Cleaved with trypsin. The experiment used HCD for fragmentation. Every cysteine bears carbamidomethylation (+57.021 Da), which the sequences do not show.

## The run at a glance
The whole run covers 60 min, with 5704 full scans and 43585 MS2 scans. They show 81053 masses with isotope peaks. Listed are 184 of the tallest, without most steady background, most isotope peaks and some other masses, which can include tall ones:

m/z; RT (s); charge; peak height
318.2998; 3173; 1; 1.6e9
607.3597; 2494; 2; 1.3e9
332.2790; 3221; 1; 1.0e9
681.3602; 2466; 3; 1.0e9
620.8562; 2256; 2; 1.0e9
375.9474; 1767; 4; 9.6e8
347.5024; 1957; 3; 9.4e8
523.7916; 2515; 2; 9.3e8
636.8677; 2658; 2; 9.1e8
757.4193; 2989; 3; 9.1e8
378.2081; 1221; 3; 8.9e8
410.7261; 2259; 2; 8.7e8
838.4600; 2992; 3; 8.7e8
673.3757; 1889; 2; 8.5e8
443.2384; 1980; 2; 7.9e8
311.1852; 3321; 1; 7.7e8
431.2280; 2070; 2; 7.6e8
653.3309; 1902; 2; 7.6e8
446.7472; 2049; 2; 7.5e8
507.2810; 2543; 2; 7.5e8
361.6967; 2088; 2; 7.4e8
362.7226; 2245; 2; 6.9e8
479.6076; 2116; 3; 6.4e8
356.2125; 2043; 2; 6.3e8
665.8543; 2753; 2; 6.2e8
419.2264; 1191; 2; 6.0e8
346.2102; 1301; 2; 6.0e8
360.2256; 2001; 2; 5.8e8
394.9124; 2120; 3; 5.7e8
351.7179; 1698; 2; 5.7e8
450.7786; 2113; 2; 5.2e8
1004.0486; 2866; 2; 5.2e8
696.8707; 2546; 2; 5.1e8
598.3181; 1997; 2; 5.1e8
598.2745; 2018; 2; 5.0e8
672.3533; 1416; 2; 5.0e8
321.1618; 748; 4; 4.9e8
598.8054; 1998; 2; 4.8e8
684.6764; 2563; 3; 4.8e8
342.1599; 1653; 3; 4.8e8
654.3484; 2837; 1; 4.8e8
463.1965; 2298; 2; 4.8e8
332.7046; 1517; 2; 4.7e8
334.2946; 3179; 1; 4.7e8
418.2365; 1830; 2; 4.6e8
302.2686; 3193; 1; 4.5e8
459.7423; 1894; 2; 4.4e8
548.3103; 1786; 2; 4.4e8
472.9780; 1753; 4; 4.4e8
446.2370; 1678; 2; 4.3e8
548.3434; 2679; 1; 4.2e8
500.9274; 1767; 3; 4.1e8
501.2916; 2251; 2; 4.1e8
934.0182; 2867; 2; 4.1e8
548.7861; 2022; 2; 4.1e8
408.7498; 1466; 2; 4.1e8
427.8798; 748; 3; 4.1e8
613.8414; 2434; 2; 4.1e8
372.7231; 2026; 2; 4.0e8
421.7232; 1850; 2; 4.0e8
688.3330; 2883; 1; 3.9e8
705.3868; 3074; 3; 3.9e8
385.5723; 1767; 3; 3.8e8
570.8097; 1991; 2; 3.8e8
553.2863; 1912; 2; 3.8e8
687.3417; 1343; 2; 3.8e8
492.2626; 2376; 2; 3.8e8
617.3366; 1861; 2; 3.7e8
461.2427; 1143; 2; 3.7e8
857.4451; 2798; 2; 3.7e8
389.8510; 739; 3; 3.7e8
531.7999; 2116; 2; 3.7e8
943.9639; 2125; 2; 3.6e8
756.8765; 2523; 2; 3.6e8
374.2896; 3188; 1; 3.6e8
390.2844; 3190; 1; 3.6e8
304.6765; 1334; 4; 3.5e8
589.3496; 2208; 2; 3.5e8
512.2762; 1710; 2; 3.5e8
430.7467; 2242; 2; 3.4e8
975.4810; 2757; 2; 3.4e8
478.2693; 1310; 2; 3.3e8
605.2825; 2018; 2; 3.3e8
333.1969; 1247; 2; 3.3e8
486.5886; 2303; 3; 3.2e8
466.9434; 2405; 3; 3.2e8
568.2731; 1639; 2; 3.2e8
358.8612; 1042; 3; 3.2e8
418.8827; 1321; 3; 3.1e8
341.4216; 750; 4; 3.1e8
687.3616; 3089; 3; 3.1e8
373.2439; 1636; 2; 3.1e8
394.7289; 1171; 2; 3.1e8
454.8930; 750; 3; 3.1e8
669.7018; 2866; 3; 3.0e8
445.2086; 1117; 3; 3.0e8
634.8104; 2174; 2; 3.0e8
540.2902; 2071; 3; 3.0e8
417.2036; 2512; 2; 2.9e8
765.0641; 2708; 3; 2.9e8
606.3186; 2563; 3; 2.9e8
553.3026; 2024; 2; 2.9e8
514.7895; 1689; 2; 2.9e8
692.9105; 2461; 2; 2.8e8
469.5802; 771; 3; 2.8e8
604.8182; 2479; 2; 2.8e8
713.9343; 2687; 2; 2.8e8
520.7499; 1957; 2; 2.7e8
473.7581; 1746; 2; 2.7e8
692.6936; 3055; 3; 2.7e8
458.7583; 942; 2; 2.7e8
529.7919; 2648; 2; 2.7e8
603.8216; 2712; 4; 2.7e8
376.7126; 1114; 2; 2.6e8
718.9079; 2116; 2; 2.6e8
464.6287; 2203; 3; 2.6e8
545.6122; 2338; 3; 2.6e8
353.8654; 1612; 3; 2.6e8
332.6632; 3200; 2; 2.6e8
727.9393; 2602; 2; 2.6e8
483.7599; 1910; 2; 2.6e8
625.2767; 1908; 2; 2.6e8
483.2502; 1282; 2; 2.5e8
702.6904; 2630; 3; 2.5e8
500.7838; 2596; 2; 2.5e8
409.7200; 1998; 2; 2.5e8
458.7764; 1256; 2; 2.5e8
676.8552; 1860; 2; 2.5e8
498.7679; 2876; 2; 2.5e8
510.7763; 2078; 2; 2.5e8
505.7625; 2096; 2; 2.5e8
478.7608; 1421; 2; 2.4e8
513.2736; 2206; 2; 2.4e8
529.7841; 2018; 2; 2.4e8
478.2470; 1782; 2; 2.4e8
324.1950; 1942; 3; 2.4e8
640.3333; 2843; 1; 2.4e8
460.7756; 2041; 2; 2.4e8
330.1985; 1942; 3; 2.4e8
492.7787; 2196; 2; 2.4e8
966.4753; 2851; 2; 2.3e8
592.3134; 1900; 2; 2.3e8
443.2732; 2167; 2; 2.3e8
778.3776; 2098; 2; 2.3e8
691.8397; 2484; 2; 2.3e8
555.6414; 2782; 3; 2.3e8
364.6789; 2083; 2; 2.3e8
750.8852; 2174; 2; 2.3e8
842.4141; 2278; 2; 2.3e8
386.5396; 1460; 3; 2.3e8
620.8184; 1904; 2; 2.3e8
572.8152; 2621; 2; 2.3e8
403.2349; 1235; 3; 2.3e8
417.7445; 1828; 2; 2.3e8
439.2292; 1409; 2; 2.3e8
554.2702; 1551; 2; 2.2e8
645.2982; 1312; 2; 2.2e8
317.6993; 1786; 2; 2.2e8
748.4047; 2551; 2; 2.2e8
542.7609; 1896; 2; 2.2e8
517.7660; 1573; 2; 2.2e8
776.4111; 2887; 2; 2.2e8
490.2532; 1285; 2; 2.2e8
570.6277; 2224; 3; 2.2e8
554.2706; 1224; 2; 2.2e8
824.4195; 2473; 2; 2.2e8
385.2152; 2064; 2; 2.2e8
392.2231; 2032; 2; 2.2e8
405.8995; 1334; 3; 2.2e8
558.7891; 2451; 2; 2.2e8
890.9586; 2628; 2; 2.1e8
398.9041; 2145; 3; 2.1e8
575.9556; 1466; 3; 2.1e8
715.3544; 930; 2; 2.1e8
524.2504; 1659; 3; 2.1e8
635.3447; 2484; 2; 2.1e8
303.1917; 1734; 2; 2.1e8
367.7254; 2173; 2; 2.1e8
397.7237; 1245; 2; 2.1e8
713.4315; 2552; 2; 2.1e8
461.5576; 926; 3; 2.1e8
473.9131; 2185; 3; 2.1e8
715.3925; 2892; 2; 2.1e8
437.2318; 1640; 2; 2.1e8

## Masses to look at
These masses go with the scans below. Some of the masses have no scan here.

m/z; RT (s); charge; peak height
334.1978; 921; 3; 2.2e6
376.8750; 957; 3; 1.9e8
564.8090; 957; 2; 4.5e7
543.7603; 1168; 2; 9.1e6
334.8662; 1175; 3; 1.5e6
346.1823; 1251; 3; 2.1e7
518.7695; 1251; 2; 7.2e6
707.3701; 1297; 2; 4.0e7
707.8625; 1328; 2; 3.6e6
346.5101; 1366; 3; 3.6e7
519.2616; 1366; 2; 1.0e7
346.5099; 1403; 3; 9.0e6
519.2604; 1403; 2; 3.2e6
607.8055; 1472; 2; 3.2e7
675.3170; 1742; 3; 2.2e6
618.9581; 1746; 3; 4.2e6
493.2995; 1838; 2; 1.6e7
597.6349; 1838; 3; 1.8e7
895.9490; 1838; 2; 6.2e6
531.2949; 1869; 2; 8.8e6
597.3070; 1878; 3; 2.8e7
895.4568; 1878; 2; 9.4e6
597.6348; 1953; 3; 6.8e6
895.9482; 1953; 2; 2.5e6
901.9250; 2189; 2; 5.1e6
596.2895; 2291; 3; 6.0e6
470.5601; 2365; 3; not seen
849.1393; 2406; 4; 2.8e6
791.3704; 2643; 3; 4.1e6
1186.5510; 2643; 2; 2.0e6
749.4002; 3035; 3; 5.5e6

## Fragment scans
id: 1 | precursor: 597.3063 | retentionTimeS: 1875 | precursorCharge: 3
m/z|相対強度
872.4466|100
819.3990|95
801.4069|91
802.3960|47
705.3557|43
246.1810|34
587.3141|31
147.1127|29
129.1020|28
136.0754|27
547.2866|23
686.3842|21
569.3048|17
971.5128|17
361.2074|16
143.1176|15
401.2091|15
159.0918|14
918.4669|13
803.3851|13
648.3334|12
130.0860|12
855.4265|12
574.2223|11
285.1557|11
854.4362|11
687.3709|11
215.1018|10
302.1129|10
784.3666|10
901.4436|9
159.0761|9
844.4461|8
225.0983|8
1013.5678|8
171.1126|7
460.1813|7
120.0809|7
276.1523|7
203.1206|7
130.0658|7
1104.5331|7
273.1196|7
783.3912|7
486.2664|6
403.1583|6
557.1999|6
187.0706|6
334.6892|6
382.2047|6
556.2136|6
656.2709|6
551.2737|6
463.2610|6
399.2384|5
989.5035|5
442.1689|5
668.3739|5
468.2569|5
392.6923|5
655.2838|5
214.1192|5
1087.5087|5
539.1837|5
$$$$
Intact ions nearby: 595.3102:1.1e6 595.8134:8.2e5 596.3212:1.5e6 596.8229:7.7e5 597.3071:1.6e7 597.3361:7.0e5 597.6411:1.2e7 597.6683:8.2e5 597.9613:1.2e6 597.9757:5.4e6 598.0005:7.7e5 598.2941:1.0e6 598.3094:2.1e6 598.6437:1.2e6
Peak annotations: y1-H2O 129.1020, y1-NH3 130.0860, int AV-CO 143.1176, y1 147.1127, int GT 159.0761, imm. W 159.0918, int AV 171.1126, int DA 187.0706, int VN 214.1192, int VD 215.1018, y2 246.1810, int NGT 273.1196, b6-H2O(2+) 285.1557, int WD 302.1129, b7-H2O(2+) 334.6892, y3 361.2074, b4-NH3 382.2047, b8-NH3(2+) 392.6923, b4 399.2384, b8(2+) 401.2091, int TWD 403.1583, int GTWD 460.1813, b5-H2O 468.2569, b5 486.2664, y4 547.2866, b6-H2O 569.3048, b6 587.3141, y5 648.3334, b7-H2O 668.3739, b7 686.3842, y6 705.3557, b8-H2O 783.3912, b8 801.4069, y7 819.3990, a9 844.4461, b9-H2O 854.4362, b9-NH3 855.4265, b9 872.4466, y8-NH3 901.4436, y8 918.4669, b10 971.5128, y9 989.5035, y10-NH3 1087.5087, y10 1104.5331
Possible peptides:
* KGVNSTVDAVNGTWDVK 0.99

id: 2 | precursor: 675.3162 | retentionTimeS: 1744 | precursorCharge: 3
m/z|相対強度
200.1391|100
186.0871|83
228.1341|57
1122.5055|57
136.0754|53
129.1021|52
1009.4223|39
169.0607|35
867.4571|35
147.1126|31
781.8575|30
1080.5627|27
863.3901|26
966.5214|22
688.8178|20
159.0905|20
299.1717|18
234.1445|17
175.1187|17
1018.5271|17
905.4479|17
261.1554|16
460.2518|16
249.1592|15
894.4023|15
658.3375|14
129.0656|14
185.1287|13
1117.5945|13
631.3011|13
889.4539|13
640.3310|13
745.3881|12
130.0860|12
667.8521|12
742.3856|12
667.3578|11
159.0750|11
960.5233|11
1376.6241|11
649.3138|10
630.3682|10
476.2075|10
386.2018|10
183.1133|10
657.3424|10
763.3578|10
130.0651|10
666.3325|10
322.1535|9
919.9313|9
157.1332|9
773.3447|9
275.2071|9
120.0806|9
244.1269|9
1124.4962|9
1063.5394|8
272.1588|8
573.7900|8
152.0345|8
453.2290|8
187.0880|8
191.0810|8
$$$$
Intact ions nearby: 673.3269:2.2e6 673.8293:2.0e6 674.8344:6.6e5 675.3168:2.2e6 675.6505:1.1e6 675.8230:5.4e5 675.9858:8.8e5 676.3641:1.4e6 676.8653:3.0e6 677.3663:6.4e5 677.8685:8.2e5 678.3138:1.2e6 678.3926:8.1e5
Peak annotations: y1-H2O 129.1021, y1-NH3 130.0860, imm. Y 136.0754, y1 147.1126, imm. W 159.0905, b2-NH3 169.0607, b2 186.0871, y2-NH3 244.1269, y2 261.1554, b3 299.1717, y4 460.2518, y11(2+) 573.7900, y12(2+) 631.3011, y13(2+) 688.8178, y7 745.3881, y14-NH3(2+) 773.3447, y14(2+) 781.8575, y15(2+) 863.3901, y16(2+) 919.9313, y13 1376.6241
Possible peptides:
* GQLYWDDGESKDAVAQNK 0.99

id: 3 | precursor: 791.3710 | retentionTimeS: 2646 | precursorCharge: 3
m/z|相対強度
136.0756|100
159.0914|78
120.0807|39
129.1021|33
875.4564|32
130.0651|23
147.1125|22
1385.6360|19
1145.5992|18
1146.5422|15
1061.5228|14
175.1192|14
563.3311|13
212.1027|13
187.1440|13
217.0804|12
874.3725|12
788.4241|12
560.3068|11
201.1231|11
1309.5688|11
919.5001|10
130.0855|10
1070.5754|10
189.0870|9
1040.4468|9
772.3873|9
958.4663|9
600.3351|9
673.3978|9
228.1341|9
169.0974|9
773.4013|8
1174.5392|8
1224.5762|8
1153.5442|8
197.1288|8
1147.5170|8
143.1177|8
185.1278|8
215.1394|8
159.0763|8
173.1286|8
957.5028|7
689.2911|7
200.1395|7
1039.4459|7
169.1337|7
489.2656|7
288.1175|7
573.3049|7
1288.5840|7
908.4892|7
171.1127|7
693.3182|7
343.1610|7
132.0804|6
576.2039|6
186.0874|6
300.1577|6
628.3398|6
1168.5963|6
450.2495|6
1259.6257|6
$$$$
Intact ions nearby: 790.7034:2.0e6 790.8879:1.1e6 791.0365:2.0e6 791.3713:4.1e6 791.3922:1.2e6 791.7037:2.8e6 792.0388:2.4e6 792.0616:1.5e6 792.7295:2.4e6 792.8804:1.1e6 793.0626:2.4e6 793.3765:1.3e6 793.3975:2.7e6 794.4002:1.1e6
Peak annotations: y1-H2O 129.1021, y1-NH3 130.0855, imm. Y 136.0756, y1 147.1125, imm. W 159.0914, b2 189.0870, b6 689.2911, y11(2+) 693.3182, y6 772.3873, b8 874.3725, y7 958.4663, y9 1174.5392, y10 1288.5840, y11 1385.6360
Possible peptides:
* TSEEEINALPNTDWYDLAYK 0.99

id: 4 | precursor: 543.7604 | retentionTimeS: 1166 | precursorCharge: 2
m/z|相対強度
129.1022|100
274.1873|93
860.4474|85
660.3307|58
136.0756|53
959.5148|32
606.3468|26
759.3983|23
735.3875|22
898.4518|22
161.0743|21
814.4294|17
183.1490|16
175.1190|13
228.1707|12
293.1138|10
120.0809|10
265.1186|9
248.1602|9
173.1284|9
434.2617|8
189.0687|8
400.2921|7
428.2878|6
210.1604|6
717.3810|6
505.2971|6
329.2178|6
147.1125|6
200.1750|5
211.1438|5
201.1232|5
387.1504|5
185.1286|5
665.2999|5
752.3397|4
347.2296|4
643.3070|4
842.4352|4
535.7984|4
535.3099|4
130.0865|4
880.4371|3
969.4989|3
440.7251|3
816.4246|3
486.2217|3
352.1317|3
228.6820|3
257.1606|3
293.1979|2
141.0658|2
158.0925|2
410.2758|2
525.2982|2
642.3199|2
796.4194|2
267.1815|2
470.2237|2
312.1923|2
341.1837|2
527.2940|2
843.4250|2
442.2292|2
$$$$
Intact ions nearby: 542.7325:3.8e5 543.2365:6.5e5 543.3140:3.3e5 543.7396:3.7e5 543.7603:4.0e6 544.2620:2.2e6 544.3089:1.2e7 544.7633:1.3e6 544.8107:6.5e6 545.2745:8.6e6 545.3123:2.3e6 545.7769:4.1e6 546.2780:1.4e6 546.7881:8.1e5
Peak annotations: y1-H2O 129.1022, y1-NH3 130.0865, imm. Y 136.0756, y1 147.1125, a2 161.0743, b2 189.0687, y2 248.1602, y3-H2O 329.2178, y3 347.2296, b3 352.1317, y4 434.2617, y8-H2O(2+) 440.7251, y5 505.2971, y6 606.3468, y7-H2O 717.3810, y7 735.3875, y8-H2O 880.4371, y8 898.4518
Possible peptides:
* GMYETASVTK 0.99

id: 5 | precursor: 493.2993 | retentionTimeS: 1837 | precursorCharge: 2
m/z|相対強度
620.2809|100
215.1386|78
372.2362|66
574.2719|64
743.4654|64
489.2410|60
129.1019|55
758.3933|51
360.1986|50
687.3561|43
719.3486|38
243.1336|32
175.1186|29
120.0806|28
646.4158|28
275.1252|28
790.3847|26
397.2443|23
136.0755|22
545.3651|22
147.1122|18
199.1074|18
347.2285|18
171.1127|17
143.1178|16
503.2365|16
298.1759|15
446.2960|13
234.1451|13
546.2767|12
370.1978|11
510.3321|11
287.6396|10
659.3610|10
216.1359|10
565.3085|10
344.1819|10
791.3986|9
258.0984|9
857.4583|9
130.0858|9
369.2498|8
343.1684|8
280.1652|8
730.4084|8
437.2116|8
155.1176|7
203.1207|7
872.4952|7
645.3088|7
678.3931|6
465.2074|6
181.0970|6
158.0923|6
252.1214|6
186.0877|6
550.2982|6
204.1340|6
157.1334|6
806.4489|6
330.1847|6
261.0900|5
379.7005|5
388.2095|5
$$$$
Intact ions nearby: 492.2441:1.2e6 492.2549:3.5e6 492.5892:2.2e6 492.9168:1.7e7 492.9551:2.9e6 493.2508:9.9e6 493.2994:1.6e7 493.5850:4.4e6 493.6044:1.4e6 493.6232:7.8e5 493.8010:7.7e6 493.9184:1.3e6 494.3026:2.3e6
Peak annotations: y1-H2O 129.1019, y1-NH3 130.0858, y1 147.1122, a2 215.1386, y2-H2O 216.1359, y2 234.1451, b2 243.1336, int PTV-H2O 280.1652, int PTV 298.1759, y3 347.2285, y7(2+) 372.2362, int PTVV 397.2443, y4 446.2960, y5 545.3651, y6 646.4158, y7 743.4654
Possible peptides:
* LEPTVVLSK 0.99

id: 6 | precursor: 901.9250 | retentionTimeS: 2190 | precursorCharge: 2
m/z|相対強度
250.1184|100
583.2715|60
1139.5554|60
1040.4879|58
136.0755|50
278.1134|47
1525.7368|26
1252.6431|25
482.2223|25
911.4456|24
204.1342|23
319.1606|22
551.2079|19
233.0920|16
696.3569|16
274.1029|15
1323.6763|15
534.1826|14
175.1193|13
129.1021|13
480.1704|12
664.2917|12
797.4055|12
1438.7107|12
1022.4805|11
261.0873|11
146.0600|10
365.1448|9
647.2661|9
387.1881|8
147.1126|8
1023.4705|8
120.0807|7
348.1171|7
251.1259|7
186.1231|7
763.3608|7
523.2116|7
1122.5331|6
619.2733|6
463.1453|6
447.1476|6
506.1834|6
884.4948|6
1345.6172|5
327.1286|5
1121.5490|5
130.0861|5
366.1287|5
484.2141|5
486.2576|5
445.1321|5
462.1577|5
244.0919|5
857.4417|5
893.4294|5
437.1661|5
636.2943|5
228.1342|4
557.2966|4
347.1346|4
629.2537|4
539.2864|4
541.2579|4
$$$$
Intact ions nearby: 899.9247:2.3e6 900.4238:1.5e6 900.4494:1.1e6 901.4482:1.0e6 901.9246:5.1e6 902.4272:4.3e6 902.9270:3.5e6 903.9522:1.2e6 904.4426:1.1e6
Peak annotations: y1-H2O 129.1021, y1-NH3 130.0861, imm. Y 136.0755, y1 147.1126, y2-H2O 186.1231, y2 204.1342, int EN 244.0919, a2 250.1184, b2-NH3 261.0873, int SDA 274.1029, b2 278.1134, y3 319.1606, b3-H2O 347.1346, b3-NH3 348.1171, b3 365.1448, int YSD 366.1287, int SDAL 387.1881, int YSDA 437.1661, b4-H2O 462.1577, b4-NH3 463.1453, b4 480.1704, y4 482.2223, a5 523.2116, b5-NH3 534.1826, b5 551.2079, y5 583.2715, a6 636.2943, b6-NH3 647.2661, b6 664.2917, y6 696.3569, b7 763.3608, y7 797.4055, y8 911.4456, y9-H2O 1022.4805, y9-NH3 1023.4705, y9 1040.4879, y10-H2O 1121.5490, y10-NH3 1122.5331, y10 1139.5554, y11 1252.6431, y12 1323.6763, y13 1438.7107, y14 1525.7368
Possible peptides:
* NYSDALVENTITYDGK 0.99

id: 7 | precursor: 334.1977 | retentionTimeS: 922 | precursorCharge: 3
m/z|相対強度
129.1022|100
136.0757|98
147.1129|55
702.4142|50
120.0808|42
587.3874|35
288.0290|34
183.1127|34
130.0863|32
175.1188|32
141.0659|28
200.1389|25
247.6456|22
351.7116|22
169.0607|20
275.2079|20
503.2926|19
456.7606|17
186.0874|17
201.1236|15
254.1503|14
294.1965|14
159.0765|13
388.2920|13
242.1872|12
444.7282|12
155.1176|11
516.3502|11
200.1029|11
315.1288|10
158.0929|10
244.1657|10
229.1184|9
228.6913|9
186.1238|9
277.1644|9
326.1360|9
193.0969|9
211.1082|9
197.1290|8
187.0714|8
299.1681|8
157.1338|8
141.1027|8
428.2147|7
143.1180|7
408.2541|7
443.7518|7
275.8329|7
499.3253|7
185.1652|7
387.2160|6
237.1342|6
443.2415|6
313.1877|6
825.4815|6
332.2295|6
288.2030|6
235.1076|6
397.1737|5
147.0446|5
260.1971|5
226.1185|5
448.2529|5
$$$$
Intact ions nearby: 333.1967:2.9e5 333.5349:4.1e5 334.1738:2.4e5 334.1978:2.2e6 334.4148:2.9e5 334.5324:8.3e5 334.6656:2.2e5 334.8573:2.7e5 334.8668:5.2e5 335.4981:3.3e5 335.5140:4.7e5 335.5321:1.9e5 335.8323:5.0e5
Peak annotations: y1-H2O 129.1022, y1-NH3 130.0863, y1 147.1129, a2 158.0929, b2-NH3 169.0607, b2 186.0874, y2 275.2079, y5(2+) 294.1965, b3 299.1681, int AQL 313.1877, int DAQ 315.1288, y6(2+) 351.7116, y3 388.2920, b4-NH3 397.1737, y7(2+) 408.2541, int LDAQ 428.2147, y8-NH3(2+) 456.7606, y4-NH3 499.3253, y4 516.3502, y5 587.3874, y6 702.4142
Possible peptides:
* ANLDAQLKK 0.99

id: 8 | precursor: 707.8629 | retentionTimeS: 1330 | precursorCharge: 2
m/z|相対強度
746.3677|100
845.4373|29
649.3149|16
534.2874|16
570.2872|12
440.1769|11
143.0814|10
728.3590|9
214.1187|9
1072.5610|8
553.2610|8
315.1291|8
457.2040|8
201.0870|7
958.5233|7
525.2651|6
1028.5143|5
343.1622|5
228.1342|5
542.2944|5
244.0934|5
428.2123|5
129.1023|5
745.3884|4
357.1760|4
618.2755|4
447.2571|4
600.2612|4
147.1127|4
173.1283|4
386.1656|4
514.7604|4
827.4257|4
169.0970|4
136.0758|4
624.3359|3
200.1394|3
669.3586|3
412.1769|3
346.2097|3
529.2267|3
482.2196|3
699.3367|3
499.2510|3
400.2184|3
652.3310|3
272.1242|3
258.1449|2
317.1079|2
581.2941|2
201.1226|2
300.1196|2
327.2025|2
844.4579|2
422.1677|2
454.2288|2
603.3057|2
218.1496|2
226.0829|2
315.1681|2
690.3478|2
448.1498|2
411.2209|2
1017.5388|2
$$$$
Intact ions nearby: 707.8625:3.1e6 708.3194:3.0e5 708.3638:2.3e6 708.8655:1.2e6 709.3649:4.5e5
Peak annotations: y1-H2O 129.1023, b2 143.0814, y1 147.1127, y2-H2O 200.1394, int AE 201.0870, y2-NH3 201.1226, b3 214.1187, y2 218.1496, int EN-H2O 226.0829, int NI 228.1342, int EN 244.0934, int AAE 272.1242, int PN[Deamidated]S 300.1196, int AEN 315.1291, a4 315.1681, int NIV 327.2025, b4 343.1622, y4 346.2097, int ENI 357.1760, int AAEN 386.1656, int AENI 428.2123, b5-NH3 440.1769, y5 447.2571, b5 457.2040, int PN[Deamidated]STGA 529.2267, y6 534.2874, a6 542.2944, b6-NH3 553.2610, b6 570.2872, y7 649.3149, b7-NH3 652.3310, b7 669.3586, y8-H2O 728.3590, y8 746.3677, y9-H2O 827.4257, y9 845.4373, y10 958.5233, y11 1072.5610
Possible peptides:
* AAAENIVPN[Deamidated]STGAAK 0.99

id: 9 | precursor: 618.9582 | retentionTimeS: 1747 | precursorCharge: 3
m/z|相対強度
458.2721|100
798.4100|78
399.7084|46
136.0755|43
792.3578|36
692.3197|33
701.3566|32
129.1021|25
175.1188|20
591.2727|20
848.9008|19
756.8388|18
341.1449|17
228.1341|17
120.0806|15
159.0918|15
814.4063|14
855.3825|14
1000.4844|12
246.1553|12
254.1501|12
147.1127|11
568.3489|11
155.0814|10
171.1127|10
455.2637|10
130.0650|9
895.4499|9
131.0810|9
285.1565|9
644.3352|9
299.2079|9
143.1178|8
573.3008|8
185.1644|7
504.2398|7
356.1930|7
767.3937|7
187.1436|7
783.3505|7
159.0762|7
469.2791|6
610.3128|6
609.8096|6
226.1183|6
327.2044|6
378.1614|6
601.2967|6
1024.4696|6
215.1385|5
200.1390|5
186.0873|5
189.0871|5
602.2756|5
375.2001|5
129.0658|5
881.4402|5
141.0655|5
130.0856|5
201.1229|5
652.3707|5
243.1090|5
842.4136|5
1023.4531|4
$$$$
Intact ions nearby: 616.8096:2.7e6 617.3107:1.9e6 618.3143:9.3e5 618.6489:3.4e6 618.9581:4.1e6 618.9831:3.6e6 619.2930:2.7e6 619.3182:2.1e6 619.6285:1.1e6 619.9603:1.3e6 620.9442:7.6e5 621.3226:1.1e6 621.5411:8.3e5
Peak annotations: a2 131.0810, imm. Y 136.0755, b2-H2O 141.0655, b2 159.0762, imm. W 159.0918, y1 175.1188, y2 246.1553, b3-H2O 254.1501, y3 375.2001, y4 504.2398, y5 591.2727, y6 692.3197, y12(2+) 756.8388, y13-H2O(2+) 783.3505, y13(2+) 792.3578, b8 814.4063, y14(2+) 848.9008, y7 855.3825, b9 1000.4844, y8-H2O 1023.4531
Possible peptides:
* GTLAGREEWYTSEEAR 0.99

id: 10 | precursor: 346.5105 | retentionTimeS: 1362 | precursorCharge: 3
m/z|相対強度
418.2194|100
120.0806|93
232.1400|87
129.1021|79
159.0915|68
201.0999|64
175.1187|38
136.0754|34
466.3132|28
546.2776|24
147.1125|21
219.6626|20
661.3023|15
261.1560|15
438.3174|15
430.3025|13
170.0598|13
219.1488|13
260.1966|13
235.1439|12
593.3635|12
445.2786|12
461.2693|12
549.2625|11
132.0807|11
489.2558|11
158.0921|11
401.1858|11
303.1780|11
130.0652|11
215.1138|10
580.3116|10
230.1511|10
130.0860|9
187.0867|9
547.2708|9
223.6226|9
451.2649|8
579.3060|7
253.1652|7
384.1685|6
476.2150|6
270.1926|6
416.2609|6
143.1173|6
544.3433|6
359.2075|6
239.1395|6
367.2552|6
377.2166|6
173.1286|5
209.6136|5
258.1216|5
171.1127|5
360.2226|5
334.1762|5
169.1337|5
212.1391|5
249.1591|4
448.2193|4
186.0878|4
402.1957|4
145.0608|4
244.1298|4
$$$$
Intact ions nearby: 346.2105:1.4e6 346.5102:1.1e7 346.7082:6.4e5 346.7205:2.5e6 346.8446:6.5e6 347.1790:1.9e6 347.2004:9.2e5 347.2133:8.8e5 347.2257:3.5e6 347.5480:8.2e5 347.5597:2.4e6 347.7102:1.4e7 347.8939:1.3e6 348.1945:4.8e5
Peak annotations: imm. F 120.0806, y1-NH3 158.0921, imm. W 159.0915, y1 175.1187, y3-NH3(2+) 201.0999, y3(2+) 209.6136, b2-H2O 212.1391, y2-NH3 215.1138, b2 230.1511, y2 232.1400, int AW 258.1216, b3-H2O 359.2075, b3 377.2166, y3 418.2194, int KFN[Deamidated]G 448.2193, y4 489.2558, y5 546.2776, b5 549.2625, y6 661.3023
Possible peptides:
* TKFN[Deamidated]GAWGR 0.98

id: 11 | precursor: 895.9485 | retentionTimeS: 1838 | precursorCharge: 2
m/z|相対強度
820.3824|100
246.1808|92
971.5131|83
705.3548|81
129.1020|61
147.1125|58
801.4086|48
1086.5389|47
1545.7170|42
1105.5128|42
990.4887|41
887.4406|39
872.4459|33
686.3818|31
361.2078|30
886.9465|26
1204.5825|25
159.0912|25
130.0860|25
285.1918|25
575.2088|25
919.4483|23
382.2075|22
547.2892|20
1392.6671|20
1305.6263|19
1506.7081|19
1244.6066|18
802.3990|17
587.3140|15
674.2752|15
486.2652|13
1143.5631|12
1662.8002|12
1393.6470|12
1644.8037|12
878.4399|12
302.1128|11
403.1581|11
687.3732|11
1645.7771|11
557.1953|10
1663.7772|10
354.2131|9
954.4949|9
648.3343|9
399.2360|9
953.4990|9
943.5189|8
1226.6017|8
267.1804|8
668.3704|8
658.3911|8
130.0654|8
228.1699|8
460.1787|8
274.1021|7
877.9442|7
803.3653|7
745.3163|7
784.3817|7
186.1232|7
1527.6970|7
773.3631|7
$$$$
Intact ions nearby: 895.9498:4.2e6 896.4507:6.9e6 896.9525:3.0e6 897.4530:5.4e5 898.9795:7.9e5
Compared with scan 1, this peptide measures about 0.99 Da heavier. The peaks in common include scan 1's b9, b10, y1, y2, y3, y4, y5 and y6. Moved by the same mass: scan 1's y7 to 820.3824, y8 to 919.4483, y9 to 990.4887, y10 to 1105.5128.
Peak annotations: y1-H2O 129.1020, y1-NH3 130.0860, y1 147.1125, imm. W 159.0912, b2 186.1232, y2-H2O 228.1699, y2 246.1808, b3-H2O 267.1804, int N[Deamidated]GT 274.1021, b3 285.1918, int WD 302.1128, y3 361.2078, b4-NH3 382.2075, b4 399.2360, int TWD 403.1581, int N[Deamidated]GTW 460.1787, b5 486.2652, y4 547.2892, b6 587.3140, y5 648.3343, a7 658.3911, b7-H2O 668.3704, b7 686.3818, y6 705.3548, b15(2+) 773.3631, b8-NH3 784.3817, b8 801.4086, y7 820.3824, b9 872.4459, prec-H2O(2+) 886.9465, prec-NH3(2+) 887.4406, y8 919.4483, a10 943.5189, b10-H2O 953.4990, b10-NH3 954.4949, b10 971.5131, y9 990.4887, b11 1086.5389, y10 1105.5128, b12 1143.5631, y11 1204.5825, b13-H2O 1226.6017, b13 1244.6066, y12 1305.6263, y13 1392.6671, y14 1506.7081, b15-H2O 1527.6970, b15 1545.7170, y16-NH3 1645.7771, y16 1662.8002
Possible peptides:
* KGVNSTVDAVN[Deamidated]GTWDVK 0.99

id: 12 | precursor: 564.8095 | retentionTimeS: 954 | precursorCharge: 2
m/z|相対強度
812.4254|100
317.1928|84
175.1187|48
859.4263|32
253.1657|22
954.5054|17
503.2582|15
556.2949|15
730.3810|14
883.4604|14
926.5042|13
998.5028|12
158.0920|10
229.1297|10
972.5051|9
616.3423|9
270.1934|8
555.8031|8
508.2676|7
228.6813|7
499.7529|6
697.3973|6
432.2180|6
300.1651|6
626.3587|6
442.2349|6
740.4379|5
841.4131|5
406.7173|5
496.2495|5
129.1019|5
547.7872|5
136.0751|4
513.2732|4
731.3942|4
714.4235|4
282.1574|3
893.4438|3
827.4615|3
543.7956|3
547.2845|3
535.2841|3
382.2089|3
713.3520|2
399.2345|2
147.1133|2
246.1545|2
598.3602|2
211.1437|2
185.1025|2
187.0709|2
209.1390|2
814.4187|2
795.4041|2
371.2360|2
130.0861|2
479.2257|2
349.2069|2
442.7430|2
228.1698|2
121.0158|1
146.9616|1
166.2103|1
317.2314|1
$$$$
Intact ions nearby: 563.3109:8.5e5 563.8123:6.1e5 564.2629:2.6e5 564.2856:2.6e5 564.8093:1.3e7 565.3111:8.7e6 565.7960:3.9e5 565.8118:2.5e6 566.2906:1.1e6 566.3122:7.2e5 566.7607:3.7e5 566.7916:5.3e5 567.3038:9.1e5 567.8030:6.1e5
Peak annotations: y1-NH3 158.0920, y1 175.1187, int AD 187.0709, y2-NH3 229.1297, y2 246.1545, b2-NH3 253.1657, b2 270.1934, y3-NH3 300.1651, y3 317.1928, b6(2+) 349.2069, a3 371.2360, b3-NH3 382.2089, b3 399.2345, b7(2+) 406.7173, y4 432.2180, b8(2+) 442.2349, b4-NH3 496.2495, y9-NH3(2+) 499.7529, y5 503.2582, y9(2+) 508.2676, b4 513.2732, prec-H2O(2+) 555.8031, prec-NH3(2+) 556.2949, y6 616.3423, b5 626.3587, b6 697.3973, y7-NH3 713.3520, y7 730.3810, b7-NH3 795.4041, b7 812.4254, y8-H2O 841.4131, y8 859.4263, b8 883.4604, a9 926.5042, b9 954.5054, y9-NH3 998.5028
Possible peptides:
* IRENIADAAR 0.99

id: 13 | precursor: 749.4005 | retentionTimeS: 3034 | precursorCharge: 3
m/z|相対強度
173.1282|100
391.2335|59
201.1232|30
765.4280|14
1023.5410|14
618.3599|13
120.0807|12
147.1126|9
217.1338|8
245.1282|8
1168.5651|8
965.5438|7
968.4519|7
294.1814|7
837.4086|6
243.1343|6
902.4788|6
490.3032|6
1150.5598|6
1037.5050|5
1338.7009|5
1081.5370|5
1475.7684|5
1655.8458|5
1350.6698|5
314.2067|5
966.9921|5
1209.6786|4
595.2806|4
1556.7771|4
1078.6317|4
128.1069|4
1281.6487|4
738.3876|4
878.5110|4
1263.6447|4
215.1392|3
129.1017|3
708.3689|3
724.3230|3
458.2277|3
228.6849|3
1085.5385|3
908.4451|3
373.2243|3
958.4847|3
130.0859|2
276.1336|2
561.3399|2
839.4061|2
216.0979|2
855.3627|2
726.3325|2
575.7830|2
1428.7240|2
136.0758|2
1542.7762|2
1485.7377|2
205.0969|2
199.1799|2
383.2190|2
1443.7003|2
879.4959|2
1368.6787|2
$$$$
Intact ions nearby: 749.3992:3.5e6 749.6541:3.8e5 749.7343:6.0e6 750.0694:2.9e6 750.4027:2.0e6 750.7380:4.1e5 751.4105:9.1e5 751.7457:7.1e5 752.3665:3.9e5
Peak annotations: imm. F 120.0807, y1-H2O 129.1017, y1-NH3 130.0859, y1 147.1126, a2 173.1282, b2 201.1232, int FG 205.0969, int LE-CO 215.1392, int SQ 216.0979, int PF-CO 217.1338, int LE 243.1343, int PF 245.1282, int FGA 276.1336, y2 294.1814, b3 314.2067, y3-H2O 373.2243, y7(2+) 383.2190, y3 391.2335, y4 490.3032, y5 561.3399, b10-H2O(2+) 575.7830, y6 618.3599, y13(2+) 738.3876, y7 765.4280, y8 878.5110, y16(2+) 902.4788, y17-NH3(2+) 958.4847, y9 965.5438, y17(2+) 966.9921, y18(2+) 1023.5410, y10 1078.6317, b10-H2O 1150.5598, b10 1168.5651, y11 1209.6786, b11-H2O 1263.6447, b11 1281.6487, y12 1338.7009, b12-H2O 1350.6698, b12 1368.6787, y13 1475.7684
Possible peptides:
* SILESQLHEMLSLFGAVPFK 0.99

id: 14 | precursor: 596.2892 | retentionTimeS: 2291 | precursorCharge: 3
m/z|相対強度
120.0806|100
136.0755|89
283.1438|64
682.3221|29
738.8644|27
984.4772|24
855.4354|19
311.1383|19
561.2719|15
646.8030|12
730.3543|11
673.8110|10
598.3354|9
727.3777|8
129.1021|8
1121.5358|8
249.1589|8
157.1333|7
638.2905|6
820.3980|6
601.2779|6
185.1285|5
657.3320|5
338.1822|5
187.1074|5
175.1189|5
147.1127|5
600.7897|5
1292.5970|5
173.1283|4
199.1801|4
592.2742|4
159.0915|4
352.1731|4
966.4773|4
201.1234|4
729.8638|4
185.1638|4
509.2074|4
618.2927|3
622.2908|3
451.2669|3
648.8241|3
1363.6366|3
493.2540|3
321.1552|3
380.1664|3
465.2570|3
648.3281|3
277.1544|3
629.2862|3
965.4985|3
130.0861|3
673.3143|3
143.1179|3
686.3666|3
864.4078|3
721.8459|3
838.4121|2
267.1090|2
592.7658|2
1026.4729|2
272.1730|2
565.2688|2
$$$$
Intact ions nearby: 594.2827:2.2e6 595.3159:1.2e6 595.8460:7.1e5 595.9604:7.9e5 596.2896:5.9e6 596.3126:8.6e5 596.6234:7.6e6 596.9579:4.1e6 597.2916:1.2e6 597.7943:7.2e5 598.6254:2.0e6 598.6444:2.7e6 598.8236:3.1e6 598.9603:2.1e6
Peak annotations: imm. F 120.0806, imm. Y 136.0755, int LA-CO 157.1333, int LA 185.1285, int YL-CO 249.1589, int HE 267.1090, int YL 277.1544, a2 283.1438, b2 311.1383, y2-NH3 321.1552, y2 338.1822, int AGNH 380.1664, y3 451.2669, int NHEQ 509.2074, y8(2+) 561.2719, y4 598.3354, y9(2+) 618.2927, y10-NH3(2+) 638.2905, y10(2+) 646.8030, y11-H2O(2+) 673.3143, y11-NH3(2+) 673.8110, y11(2+) 682.3221, y5 727.3777, y12-H2O(2+) 729.8638, y12-NH3(2+) 730.3543, y12(2+) 738.8644, y13(2+) 820.3980, y6-NH3 838.4121, y6 855.4354, y7 984.4772, y8 1121.5358, y10 1292.5970, y11 1363.6366
Possible peptides:
* FYLAGNHEQEFLRY 0.99

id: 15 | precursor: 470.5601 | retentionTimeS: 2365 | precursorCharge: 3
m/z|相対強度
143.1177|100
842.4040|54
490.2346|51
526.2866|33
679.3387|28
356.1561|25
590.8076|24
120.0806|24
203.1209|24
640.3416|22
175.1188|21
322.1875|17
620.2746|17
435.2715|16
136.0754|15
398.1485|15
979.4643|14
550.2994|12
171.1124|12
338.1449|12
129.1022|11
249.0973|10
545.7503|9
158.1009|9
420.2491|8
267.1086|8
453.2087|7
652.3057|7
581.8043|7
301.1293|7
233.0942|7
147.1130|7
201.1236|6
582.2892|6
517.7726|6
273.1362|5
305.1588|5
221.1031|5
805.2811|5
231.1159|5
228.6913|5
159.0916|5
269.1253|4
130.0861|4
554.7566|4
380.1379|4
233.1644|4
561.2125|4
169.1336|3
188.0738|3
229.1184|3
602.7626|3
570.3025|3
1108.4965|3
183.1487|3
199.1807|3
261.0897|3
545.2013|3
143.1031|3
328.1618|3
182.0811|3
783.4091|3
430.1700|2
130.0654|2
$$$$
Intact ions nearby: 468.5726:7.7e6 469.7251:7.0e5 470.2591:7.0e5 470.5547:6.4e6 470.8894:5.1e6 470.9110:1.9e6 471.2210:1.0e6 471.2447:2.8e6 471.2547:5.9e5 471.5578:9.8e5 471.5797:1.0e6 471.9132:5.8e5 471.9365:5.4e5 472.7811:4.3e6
Peak annotations: imm. F 120.0806, imm. Y 136.0754, a2 143.1177, b2 171.1124, y1 175.1188, int DI-CO 201.1236, int DI 229.1184, int ME-CO 233.0942, int EH-H2O 249.0973, int ME 261.0897, int EH 267.1086, int HY-CO 273.1362, int HY 301.1293, y2-NH3 305.1588, y2 322.1875, int MEH-H2O 380.1379, int MEH 398.1485, int EHY 430.1700, y3 435.2715, y7(2+) 490.2346, int HYED 545.2013, y8-H2O(2+) 545.7503, y4 550.2994, y8(2+) 554.7566, int MEHY 561.2125, y9(2+) 620.2746, y5 679.3387, y6 842.4040, y7 979.4643, y8 1108.4965
Possible peptides:
* GLMEHYEDIFR 0.90

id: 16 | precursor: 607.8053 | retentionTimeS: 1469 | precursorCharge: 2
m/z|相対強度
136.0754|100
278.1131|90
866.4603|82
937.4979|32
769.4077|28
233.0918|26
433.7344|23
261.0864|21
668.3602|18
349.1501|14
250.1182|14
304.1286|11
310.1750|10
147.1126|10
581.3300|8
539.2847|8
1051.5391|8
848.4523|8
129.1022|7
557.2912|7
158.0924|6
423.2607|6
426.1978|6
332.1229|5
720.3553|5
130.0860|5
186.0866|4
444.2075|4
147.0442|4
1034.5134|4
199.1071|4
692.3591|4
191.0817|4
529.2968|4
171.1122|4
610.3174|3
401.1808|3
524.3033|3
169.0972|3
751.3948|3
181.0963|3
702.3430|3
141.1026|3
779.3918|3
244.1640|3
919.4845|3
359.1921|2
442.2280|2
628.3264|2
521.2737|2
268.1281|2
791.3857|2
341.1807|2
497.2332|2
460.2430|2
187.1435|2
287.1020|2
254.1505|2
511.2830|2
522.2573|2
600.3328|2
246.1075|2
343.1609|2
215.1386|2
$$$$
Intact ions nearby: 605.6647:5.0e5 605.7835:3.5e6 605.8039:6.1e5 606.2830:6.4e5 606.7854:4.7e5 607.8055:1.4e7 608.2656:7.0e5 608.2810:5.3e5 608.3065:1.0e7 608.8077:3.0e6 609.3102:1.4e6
Peak annotations: y1-H2O 129.1022, y1-NH3 130.0860, imm. Y 136.0754, int AP-CO 141.1026, y1 147.1126, int NA-CO 158.0924, int AP 169.0972, int PT-CO 171.1122, int PT-H2O 181.0963, int NA 186.0866, int TL-CO 187.1435, int PT 199.1071, int TL 215.1386, int TSG 246.1075, a2 250.1182, b2-NH3 261.0864, b2 278.1131, y2 310.1750, b3-NH3 332.1229, int PTSG 343.1609, b3 349.1501, int SGTL 359.1921, y3 423.2607, y8(2+) 433.7344, int PTSGT 444.2075, y9-H2O(2+) 460.2430, y4 524.3033, int PTSGTL 557.2912, y5 581.3300, y6 668.3602, y7-H2O 751.3948, y7 769.4077, y8-H2O 848.4523, y8 866.4603, y9-H2O 919.4845, y9 937.4979, y10-NH3 1034.5134, y10 1051.5391
Possible peptides:
* YNAPTSGTLYK 0.99

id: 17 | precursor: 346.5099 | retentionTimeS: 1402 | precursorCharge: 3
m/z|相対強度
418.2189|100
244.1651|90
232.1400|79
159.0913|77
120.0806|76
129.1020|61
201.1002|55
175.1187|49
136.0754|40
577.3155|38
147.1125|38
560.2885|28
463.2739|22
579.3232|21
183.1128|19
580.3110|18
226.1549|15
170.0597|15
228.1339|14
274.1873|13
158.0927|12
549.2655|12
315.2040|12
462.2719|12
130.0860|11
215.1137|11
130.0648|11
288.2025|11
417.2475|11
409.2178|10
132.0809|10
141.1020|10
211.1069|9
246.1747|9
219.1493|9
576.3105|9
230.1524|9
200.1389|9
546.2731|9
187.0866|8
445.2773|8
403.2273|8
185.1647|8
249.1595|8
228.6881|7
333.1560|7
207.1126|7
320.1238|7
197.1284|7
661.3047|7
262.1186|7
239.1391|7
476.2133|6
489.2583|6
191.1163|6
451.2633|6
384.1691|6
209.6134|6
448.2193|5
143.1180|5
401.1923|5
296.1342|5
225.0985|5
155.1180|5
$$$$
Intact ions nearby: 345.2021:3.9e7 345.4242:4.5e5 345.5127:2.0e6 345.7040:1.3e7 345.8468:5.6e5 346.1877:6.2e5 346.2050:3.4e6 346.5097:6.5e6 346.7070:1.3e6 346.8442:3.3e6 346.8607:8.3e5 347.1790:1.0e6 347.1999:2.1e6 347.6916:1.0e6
The same precursor as scan 10. The peaks in common include scan 10's b5, y1, y2, y3, y3(2+), y4, y5 and y6.
Peak annotations: imm. F 120.0806, y1-NH3 158.0927, imm. W 159.0913, y1 175.1187, y3-NH3(2+) 201.1002, y3(2+) 209.6134, y2-NH3 215.1137, b2 230.1524, y2 232.1400, int FN[Deamidated]G 320.1238, y3-NH3 401.1923, y3 418.2189, int KFN[Deamidated]G 448.2193, y4 489.2583, y5 546.2731, b5 549.2655, y6 661.3047
Possible peptides:
* TKFN[Deamidated]GAWGR 0.98

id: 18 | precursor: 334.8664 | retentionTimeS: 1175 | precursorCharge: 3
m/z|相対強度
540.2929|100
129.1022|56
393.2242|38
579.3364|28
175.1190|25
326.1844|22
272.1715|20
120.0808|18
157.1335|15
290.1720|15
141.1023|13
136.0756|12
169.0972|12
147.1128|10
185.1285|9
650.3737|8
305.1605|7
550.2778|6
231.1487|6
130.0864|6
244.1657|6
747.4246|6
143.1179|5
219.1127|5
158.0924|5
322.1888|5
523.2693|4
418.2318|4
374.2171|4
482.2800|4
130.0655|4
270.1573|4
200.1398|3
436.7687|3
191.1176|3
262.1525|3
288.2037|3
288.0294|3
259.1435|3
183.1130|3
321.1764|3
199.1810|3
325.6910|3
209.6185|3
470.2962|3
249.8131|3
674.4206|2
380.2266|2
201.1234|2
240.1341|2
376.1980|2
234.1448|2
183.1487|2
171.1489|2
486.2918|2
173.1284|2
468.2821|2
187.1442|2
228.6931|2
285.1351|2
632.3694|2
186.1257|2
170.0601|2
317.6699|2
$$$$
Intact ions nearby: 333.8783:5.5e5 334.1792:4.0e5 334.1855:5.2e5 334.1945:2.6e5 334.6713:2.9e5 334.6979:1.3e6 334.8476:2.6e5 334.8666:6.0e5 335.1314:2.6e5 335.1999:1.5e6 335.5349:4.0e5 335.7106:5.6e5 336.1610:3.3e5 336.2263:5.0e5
Peak annotations: a2 157.1335, y1-NH3 158.0924, y1 175.1190, b2 185.1285, int AAP 240.1341, y7(3+) 249.8131, y2 288.2037, y5(2+) 290.1720, y6(2+) 325.6910, y7(2+) 374.2171, y4 482.2800, y5 579.3364, y6 650.3737, y7 747.4246
Possible peptides:
* LAAPAPGHLR 0.98

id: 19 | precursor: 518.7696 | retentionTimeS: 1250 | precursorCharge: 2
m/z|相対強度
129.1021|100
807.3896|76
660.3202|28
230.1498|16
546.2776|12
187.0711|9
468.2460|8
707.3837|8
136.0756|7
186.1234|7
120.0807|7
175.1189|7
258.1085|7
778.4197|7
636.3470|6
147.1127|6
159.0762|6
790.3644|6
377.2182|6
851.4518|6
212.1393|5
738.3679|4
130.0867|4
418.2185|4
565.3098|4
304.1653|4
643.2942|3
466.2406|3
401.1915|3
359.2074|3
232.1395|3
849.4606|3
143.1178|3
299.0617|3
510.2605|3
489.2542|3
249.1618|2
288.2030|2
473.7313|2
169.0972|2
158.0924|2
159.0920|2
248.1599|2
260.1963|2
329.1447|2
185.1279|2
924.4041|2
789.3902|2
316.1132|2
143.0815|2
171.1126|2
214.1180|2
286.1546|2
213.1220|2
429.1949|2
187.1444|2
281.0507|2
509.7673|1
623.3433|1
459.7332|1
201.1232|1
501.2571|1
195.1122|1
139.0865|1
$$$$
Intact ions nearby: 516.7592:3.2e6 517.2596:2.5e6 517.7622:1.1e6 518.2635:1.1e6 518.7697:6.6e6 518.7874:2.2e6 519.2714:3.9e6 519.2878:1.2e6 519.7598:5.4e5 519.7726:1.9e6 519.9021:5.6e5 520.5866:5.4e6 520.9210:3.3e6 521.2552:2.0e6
Against scan 17, this peptide measures about 0.98 Da lighter. Recurring here: scan 17's b2, y1, y2, y3, y4 and y5. Shifted by that mass: that scan's y6 to 660.3202.
Peak annotations: imm. F 120.0807, y1-NH3 158.0924, imm. W 159.0920, y1 175.1189, b2-H2O 212.1393, b2-NH3 213.1220, b2 230.1498, y2 232.1395, b3-H2O 359.2074, b3 377.2182, y3-NH3 401.1915, y3 418.2185, y8-NH3(2+) 459.7332, y8(2+) 468.2460, y4 489.2542, prec-H2O(2+) 509.7673, prec-NH3(2+) 510.2605, y5 546.2776, y6-NH3 643.2942, y6 660.3202, y7-NH3 790.3644, y7 807.3896
Possible peptides:
* TKFNGAWGR 0.99

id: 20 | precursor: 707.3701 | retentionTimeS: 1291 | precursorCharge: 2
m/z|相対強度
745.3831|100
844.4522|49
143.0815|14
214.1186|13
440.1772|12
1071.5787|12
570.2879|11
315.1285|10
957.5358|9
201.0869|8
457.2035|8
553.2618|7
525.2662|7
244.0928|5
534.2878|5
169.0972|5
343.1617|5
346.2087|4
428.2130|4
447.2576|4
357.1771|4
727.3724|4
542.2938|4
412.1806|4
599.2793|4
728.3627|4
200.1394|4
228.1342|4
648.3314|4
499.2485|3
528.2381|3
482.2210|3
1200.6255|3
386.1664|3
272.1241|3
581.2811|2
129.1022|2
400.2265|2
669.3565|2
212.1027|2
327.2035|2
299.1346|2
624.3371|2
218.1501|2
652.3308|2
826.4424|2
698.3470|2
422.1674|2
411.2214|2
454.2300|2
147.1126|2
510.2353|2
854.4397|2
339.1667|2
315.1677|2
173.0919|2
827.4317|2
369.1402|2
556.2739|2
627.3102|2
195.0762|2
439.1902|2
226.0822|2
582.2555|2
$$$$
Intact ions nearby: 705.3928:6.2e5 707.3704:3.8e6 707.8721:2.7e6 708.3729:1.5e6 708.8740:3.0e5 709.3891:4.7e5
Against scan 8, the neutral mass is about 0.99 Da lighter. The peaks in common include that scan's b5, b6, b7, y1, y2, y4, y5 and y6. Shifted by that mass: scan 8's y7 to 648.3314, y8 to 745.3831, y9 to 844.4522, y10 to 957.5358, y11 to 1071.5787.
Peak annotations: y1-H2O 129.1022, b2 143.0815, y1 147.1126, int AE-CO 173.0919, y2-H2O 200.1394, int AE 201.0869, int PN 212.1027, b3 214.1186, y2 218.1501, int EN-H2O 226.0822, int NI 228.1342, int EN 244.0928, int AAE 272.1241, int PNS 299.1346, int AEN 315.1285, a4 315.1677, int NIV 327.2035, int ENI-H2O 339.1667, b4 343.1617, y4 346.2087, int ENI 357.1771, int AAEN 386.1664, int AENI 428.2130, b5-H2O 439.1902, b5-NH3 440.1772, y5 447.2576, b5 457.2035, int PNSTGA 528.2381, y6 534.2878, a6 542.2938, b6-NH3 553.2618, b6 570.2879, y7 648.3314, b7-NH3 652.3308, b7 669.3565, y8-H2O 727.3724, y8-NH3 728.3627, y8 745.3831, y9-H2O 826.4424, y9-NH3 827.4317, y9 844.4522, y10 957.5358, y11 1071.5787, y12 1200.6255
Possible peptides:
* AAAENIVPNSTGAAK 0.99

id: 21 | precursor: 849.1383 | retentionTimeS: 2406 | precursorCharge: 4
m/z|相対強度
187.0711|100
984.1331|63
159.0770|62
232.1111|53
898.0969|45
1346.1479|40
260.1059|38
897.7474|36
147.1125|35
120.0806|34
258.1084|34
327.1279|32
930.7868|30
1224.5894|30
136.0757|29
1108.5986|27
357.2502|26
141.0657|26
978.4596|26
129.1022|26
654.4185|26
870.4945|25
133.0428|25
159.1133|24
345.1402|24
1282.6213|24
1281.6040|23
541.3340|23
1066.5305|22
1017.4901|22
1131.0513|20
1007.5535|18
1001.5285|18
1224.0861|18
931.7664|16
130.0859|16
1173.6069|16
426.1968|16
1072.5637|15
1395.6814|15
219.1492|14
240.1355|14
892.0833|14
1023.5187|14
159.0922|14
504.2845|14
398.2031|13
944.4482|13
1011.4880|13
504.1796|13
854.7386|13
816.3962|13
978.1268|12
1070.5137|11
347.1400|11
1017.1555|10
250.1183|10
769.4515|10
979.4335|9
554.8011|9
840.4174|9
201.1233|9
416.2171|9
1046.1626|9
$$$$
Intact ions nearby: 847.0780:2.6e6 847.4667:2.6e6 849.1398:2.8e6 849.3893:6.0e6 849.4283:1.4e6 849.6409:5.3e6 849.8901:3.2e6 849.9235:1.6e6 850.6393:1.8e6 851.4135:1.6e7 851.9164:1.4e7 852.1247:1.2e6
Peak annotations: imm. F 120.0806, y1-H2O 129.1022, y1-NH3 130.0859, imm. C(cam) 133.0428, y1 147.1125, a2 159.0770, imm. W 159.0922, b2 187.0711, int TV 201.1233, int VC-CO 232.1111, b3 258.1084, int VC 260.1059, b4-H2O 327.1279, b4 345.1402, int SVC 347.1400, y3 357.2502, b5-H2O 426.1968, int CVED 504.1796, y9(2+) 504.2845, y5 541.3340, y10(2+) 554.8011, y6 654.4185, y7 769.4515, y21(3+) 816.3962, y22(3+) 854.7386, y8 870.4945, y23(3+) 897.7474, y24(3+) 930.7868, y25(3+) 984.1331, y9 1007.5535, y26(3+) 1017.1555, y26(3+)+i 1017.4901, y27(3+) 1046.1626, y19(2+) 1066.5305, y10 1108.5986, y20(2+) 1131.0513, y21(2+) 1224.0861, y21(2+)+i 1224.5894, y22(2+) 1281.6040, y23(2+) 1346.1479, y24(2+) 1395.6814
Possible peptides:
* GEASVCVEDWESGDRFTCTVTHTDLPSPLK 0.99

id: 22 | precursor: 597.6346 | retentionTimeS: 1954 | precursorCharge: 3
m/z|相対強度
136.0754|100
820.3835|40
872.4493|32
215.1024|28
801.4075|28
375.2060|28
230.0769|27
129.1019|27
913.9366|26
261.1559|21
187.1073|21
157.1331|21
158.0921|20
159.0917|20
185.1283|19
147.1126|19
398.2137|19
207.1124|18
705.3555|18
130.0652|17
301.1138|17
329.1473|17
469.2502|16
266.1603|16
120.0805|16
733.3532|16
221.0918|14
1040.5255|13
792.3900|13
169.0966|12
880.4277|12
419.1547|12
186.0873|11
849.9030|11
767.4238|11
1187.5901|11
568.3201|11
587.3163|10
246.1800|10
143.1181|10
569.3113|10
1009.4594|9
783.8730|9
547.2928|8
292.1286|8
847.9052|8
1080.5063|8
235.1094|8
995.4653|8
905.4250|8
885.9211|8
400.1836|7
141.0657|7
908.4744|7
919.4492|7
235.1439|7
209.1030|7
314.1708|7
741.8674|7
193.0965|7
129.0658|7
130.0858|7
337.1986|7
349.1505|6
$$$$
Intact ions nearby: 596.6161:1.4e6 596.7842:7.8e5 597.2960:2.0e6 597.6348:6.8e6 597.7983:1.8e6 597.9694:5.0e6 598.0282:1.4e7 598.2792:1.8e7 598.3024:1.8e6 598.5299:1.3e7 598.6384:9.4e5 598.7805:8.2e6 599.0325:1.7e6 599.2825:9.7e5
The same neutral mass as scan 11, in a different charge state, but 2 min later. Recurring here: that scan's b8, b9, y1, y2, y4, y6, y7 and y8.
Peak annotations: y1-H2O 129.1019, y1-NH3 130.0858, y1 147.1126, imm. W 159.0917, b2-NH3 169.0966, y2 246.1800, y4 547.2928, b6-H2O 569.3113, b6 587.3163, y6 705.3555, b8 801.4075, y7 820.3835, b9 872.4493, y8 919.4492
Possible peptides:
* KGVNSTVDAVN[Deamidated]GTWDVK 0.99

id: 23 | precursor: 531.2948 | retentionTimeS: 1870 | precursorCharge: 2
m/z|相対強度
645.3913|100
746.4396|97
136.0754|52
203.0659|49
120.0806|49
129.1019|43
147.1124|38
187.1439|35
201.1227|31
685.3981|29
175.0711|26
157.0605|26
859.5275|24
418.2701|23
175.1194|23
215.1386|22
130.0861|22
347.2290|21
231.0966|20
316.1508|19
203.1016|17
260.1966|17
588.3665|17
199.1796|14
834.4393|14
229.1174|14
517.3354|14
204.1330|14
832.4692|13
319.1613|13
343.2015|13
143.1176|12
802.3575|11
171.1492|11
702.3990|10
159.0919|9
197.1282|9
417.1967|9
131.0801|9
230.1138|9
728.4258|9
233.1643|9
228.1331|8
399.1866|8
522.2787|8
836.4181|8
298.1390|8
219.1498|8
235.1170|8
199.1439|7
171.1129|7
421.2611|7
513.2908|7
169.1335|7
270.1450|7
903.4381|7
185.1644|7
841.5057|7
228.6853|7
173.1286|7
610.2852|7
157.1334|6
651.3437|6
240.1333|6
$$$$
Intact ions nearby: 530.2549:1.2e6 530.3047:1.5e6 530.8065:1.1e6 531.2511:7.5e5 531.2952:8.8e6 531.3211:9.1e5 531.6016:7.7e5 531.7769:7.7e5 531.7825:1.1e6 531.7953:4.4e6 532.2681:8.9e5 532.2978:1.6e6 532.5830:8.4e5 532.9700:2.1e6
Peak annotations: y1-H2O 129.1019, y1-NH3 130.0861, int AV-CO 143.1176, y1 147.1124, int AV 171.1129, int SI-CO 173.1286, a2 175.0711, int LT-CO 187.1439, int LT-H2O 197.1282, int SI 201.1227, b2 203.0659, int LT 215.1386, int GAV 228.1331, int DL 229.1174, int TGA 230.1138, y2 260.1966, b3-H2O 298.1390, b3 316.1508, y3 347.2290, b4-H2O 399.1866, b4 417.1967, y4 418.2701, y9-H2O(2+) 421.2611, y5 517.3354, y6 588.3665, y7 645.3913, y8-H2O 728.4258, y8 746.4396, y9-H2O 841.5057, y9 859.5275
Possible peptides:
* SDLTGAVASIK 0.99

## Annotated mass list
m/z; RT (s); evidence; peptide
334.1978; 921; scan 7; ANLDAQLKK
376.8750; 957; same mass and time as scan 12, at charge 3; IRENIADAAR
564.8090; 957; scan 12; IRENIADAAR
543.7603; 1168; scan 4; GMYETASVTK
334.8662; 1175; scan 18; LAAPAPGHLR
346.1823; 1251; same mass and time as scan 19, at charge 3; TKFNGAWGR
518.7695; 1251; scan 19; TKFNGAWGR
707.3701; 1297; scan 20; AAAENIVPNSTGAAK
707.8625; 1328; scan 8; AAAENIVPN[Deamidated]STGAAK
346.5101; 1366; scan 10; TKFN[Deamidated]GAWGR
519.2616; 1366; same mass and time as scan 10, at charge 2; TKFN[Deamidated]GAWGR
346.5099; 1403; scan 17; TKFN[Deamidated]GAWGR
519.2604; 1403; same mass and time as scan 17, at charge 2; TKFN[Deamidated]GAWGR
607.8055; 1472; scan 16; YNAPTSGTLYK
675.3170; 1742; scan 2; GQLYWDDGESKDAVAQNK
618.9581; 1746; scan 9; GTLAGREEWYTSEEAR
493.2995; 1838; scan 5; LEPTVVLSK
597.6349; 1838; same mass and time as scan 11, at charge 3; KGVNSTVDAVN[Deamidated]GTWDVK
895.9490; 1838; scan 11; KGVNSTVDAVN[Deamidated]GTWDVK
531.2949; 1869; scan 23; SDLTGAVASIK
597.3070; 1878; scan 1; KGVNSTVDAVNGTWDVK
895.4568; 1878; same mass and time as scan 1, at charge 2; KGVNSTVDAVNGTWDVK
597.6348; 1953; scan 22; KGVNSTVDAVN[Deamidated]GTWDVK
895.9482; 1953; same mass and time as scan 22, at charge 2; KGVNSTVDAVN[Deamidated]GTWDVK
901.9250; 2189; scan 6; NYSDALVENTITYDGK
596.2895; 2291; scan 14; FYLAGNHEQEFLRY
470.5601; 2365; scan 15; GLMEHYEDIFR
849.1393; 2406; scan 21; GEASVCVEDWESGDRFTCTVTHTDLPSPLK
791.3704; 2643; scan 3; TSEEEINALPNTDWYDLAYK
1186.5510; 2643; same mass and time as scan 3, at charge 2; TSEEEINALPNTDWYDLAYK
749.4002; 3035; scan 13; SILESQLHEMLSLFGAVPFK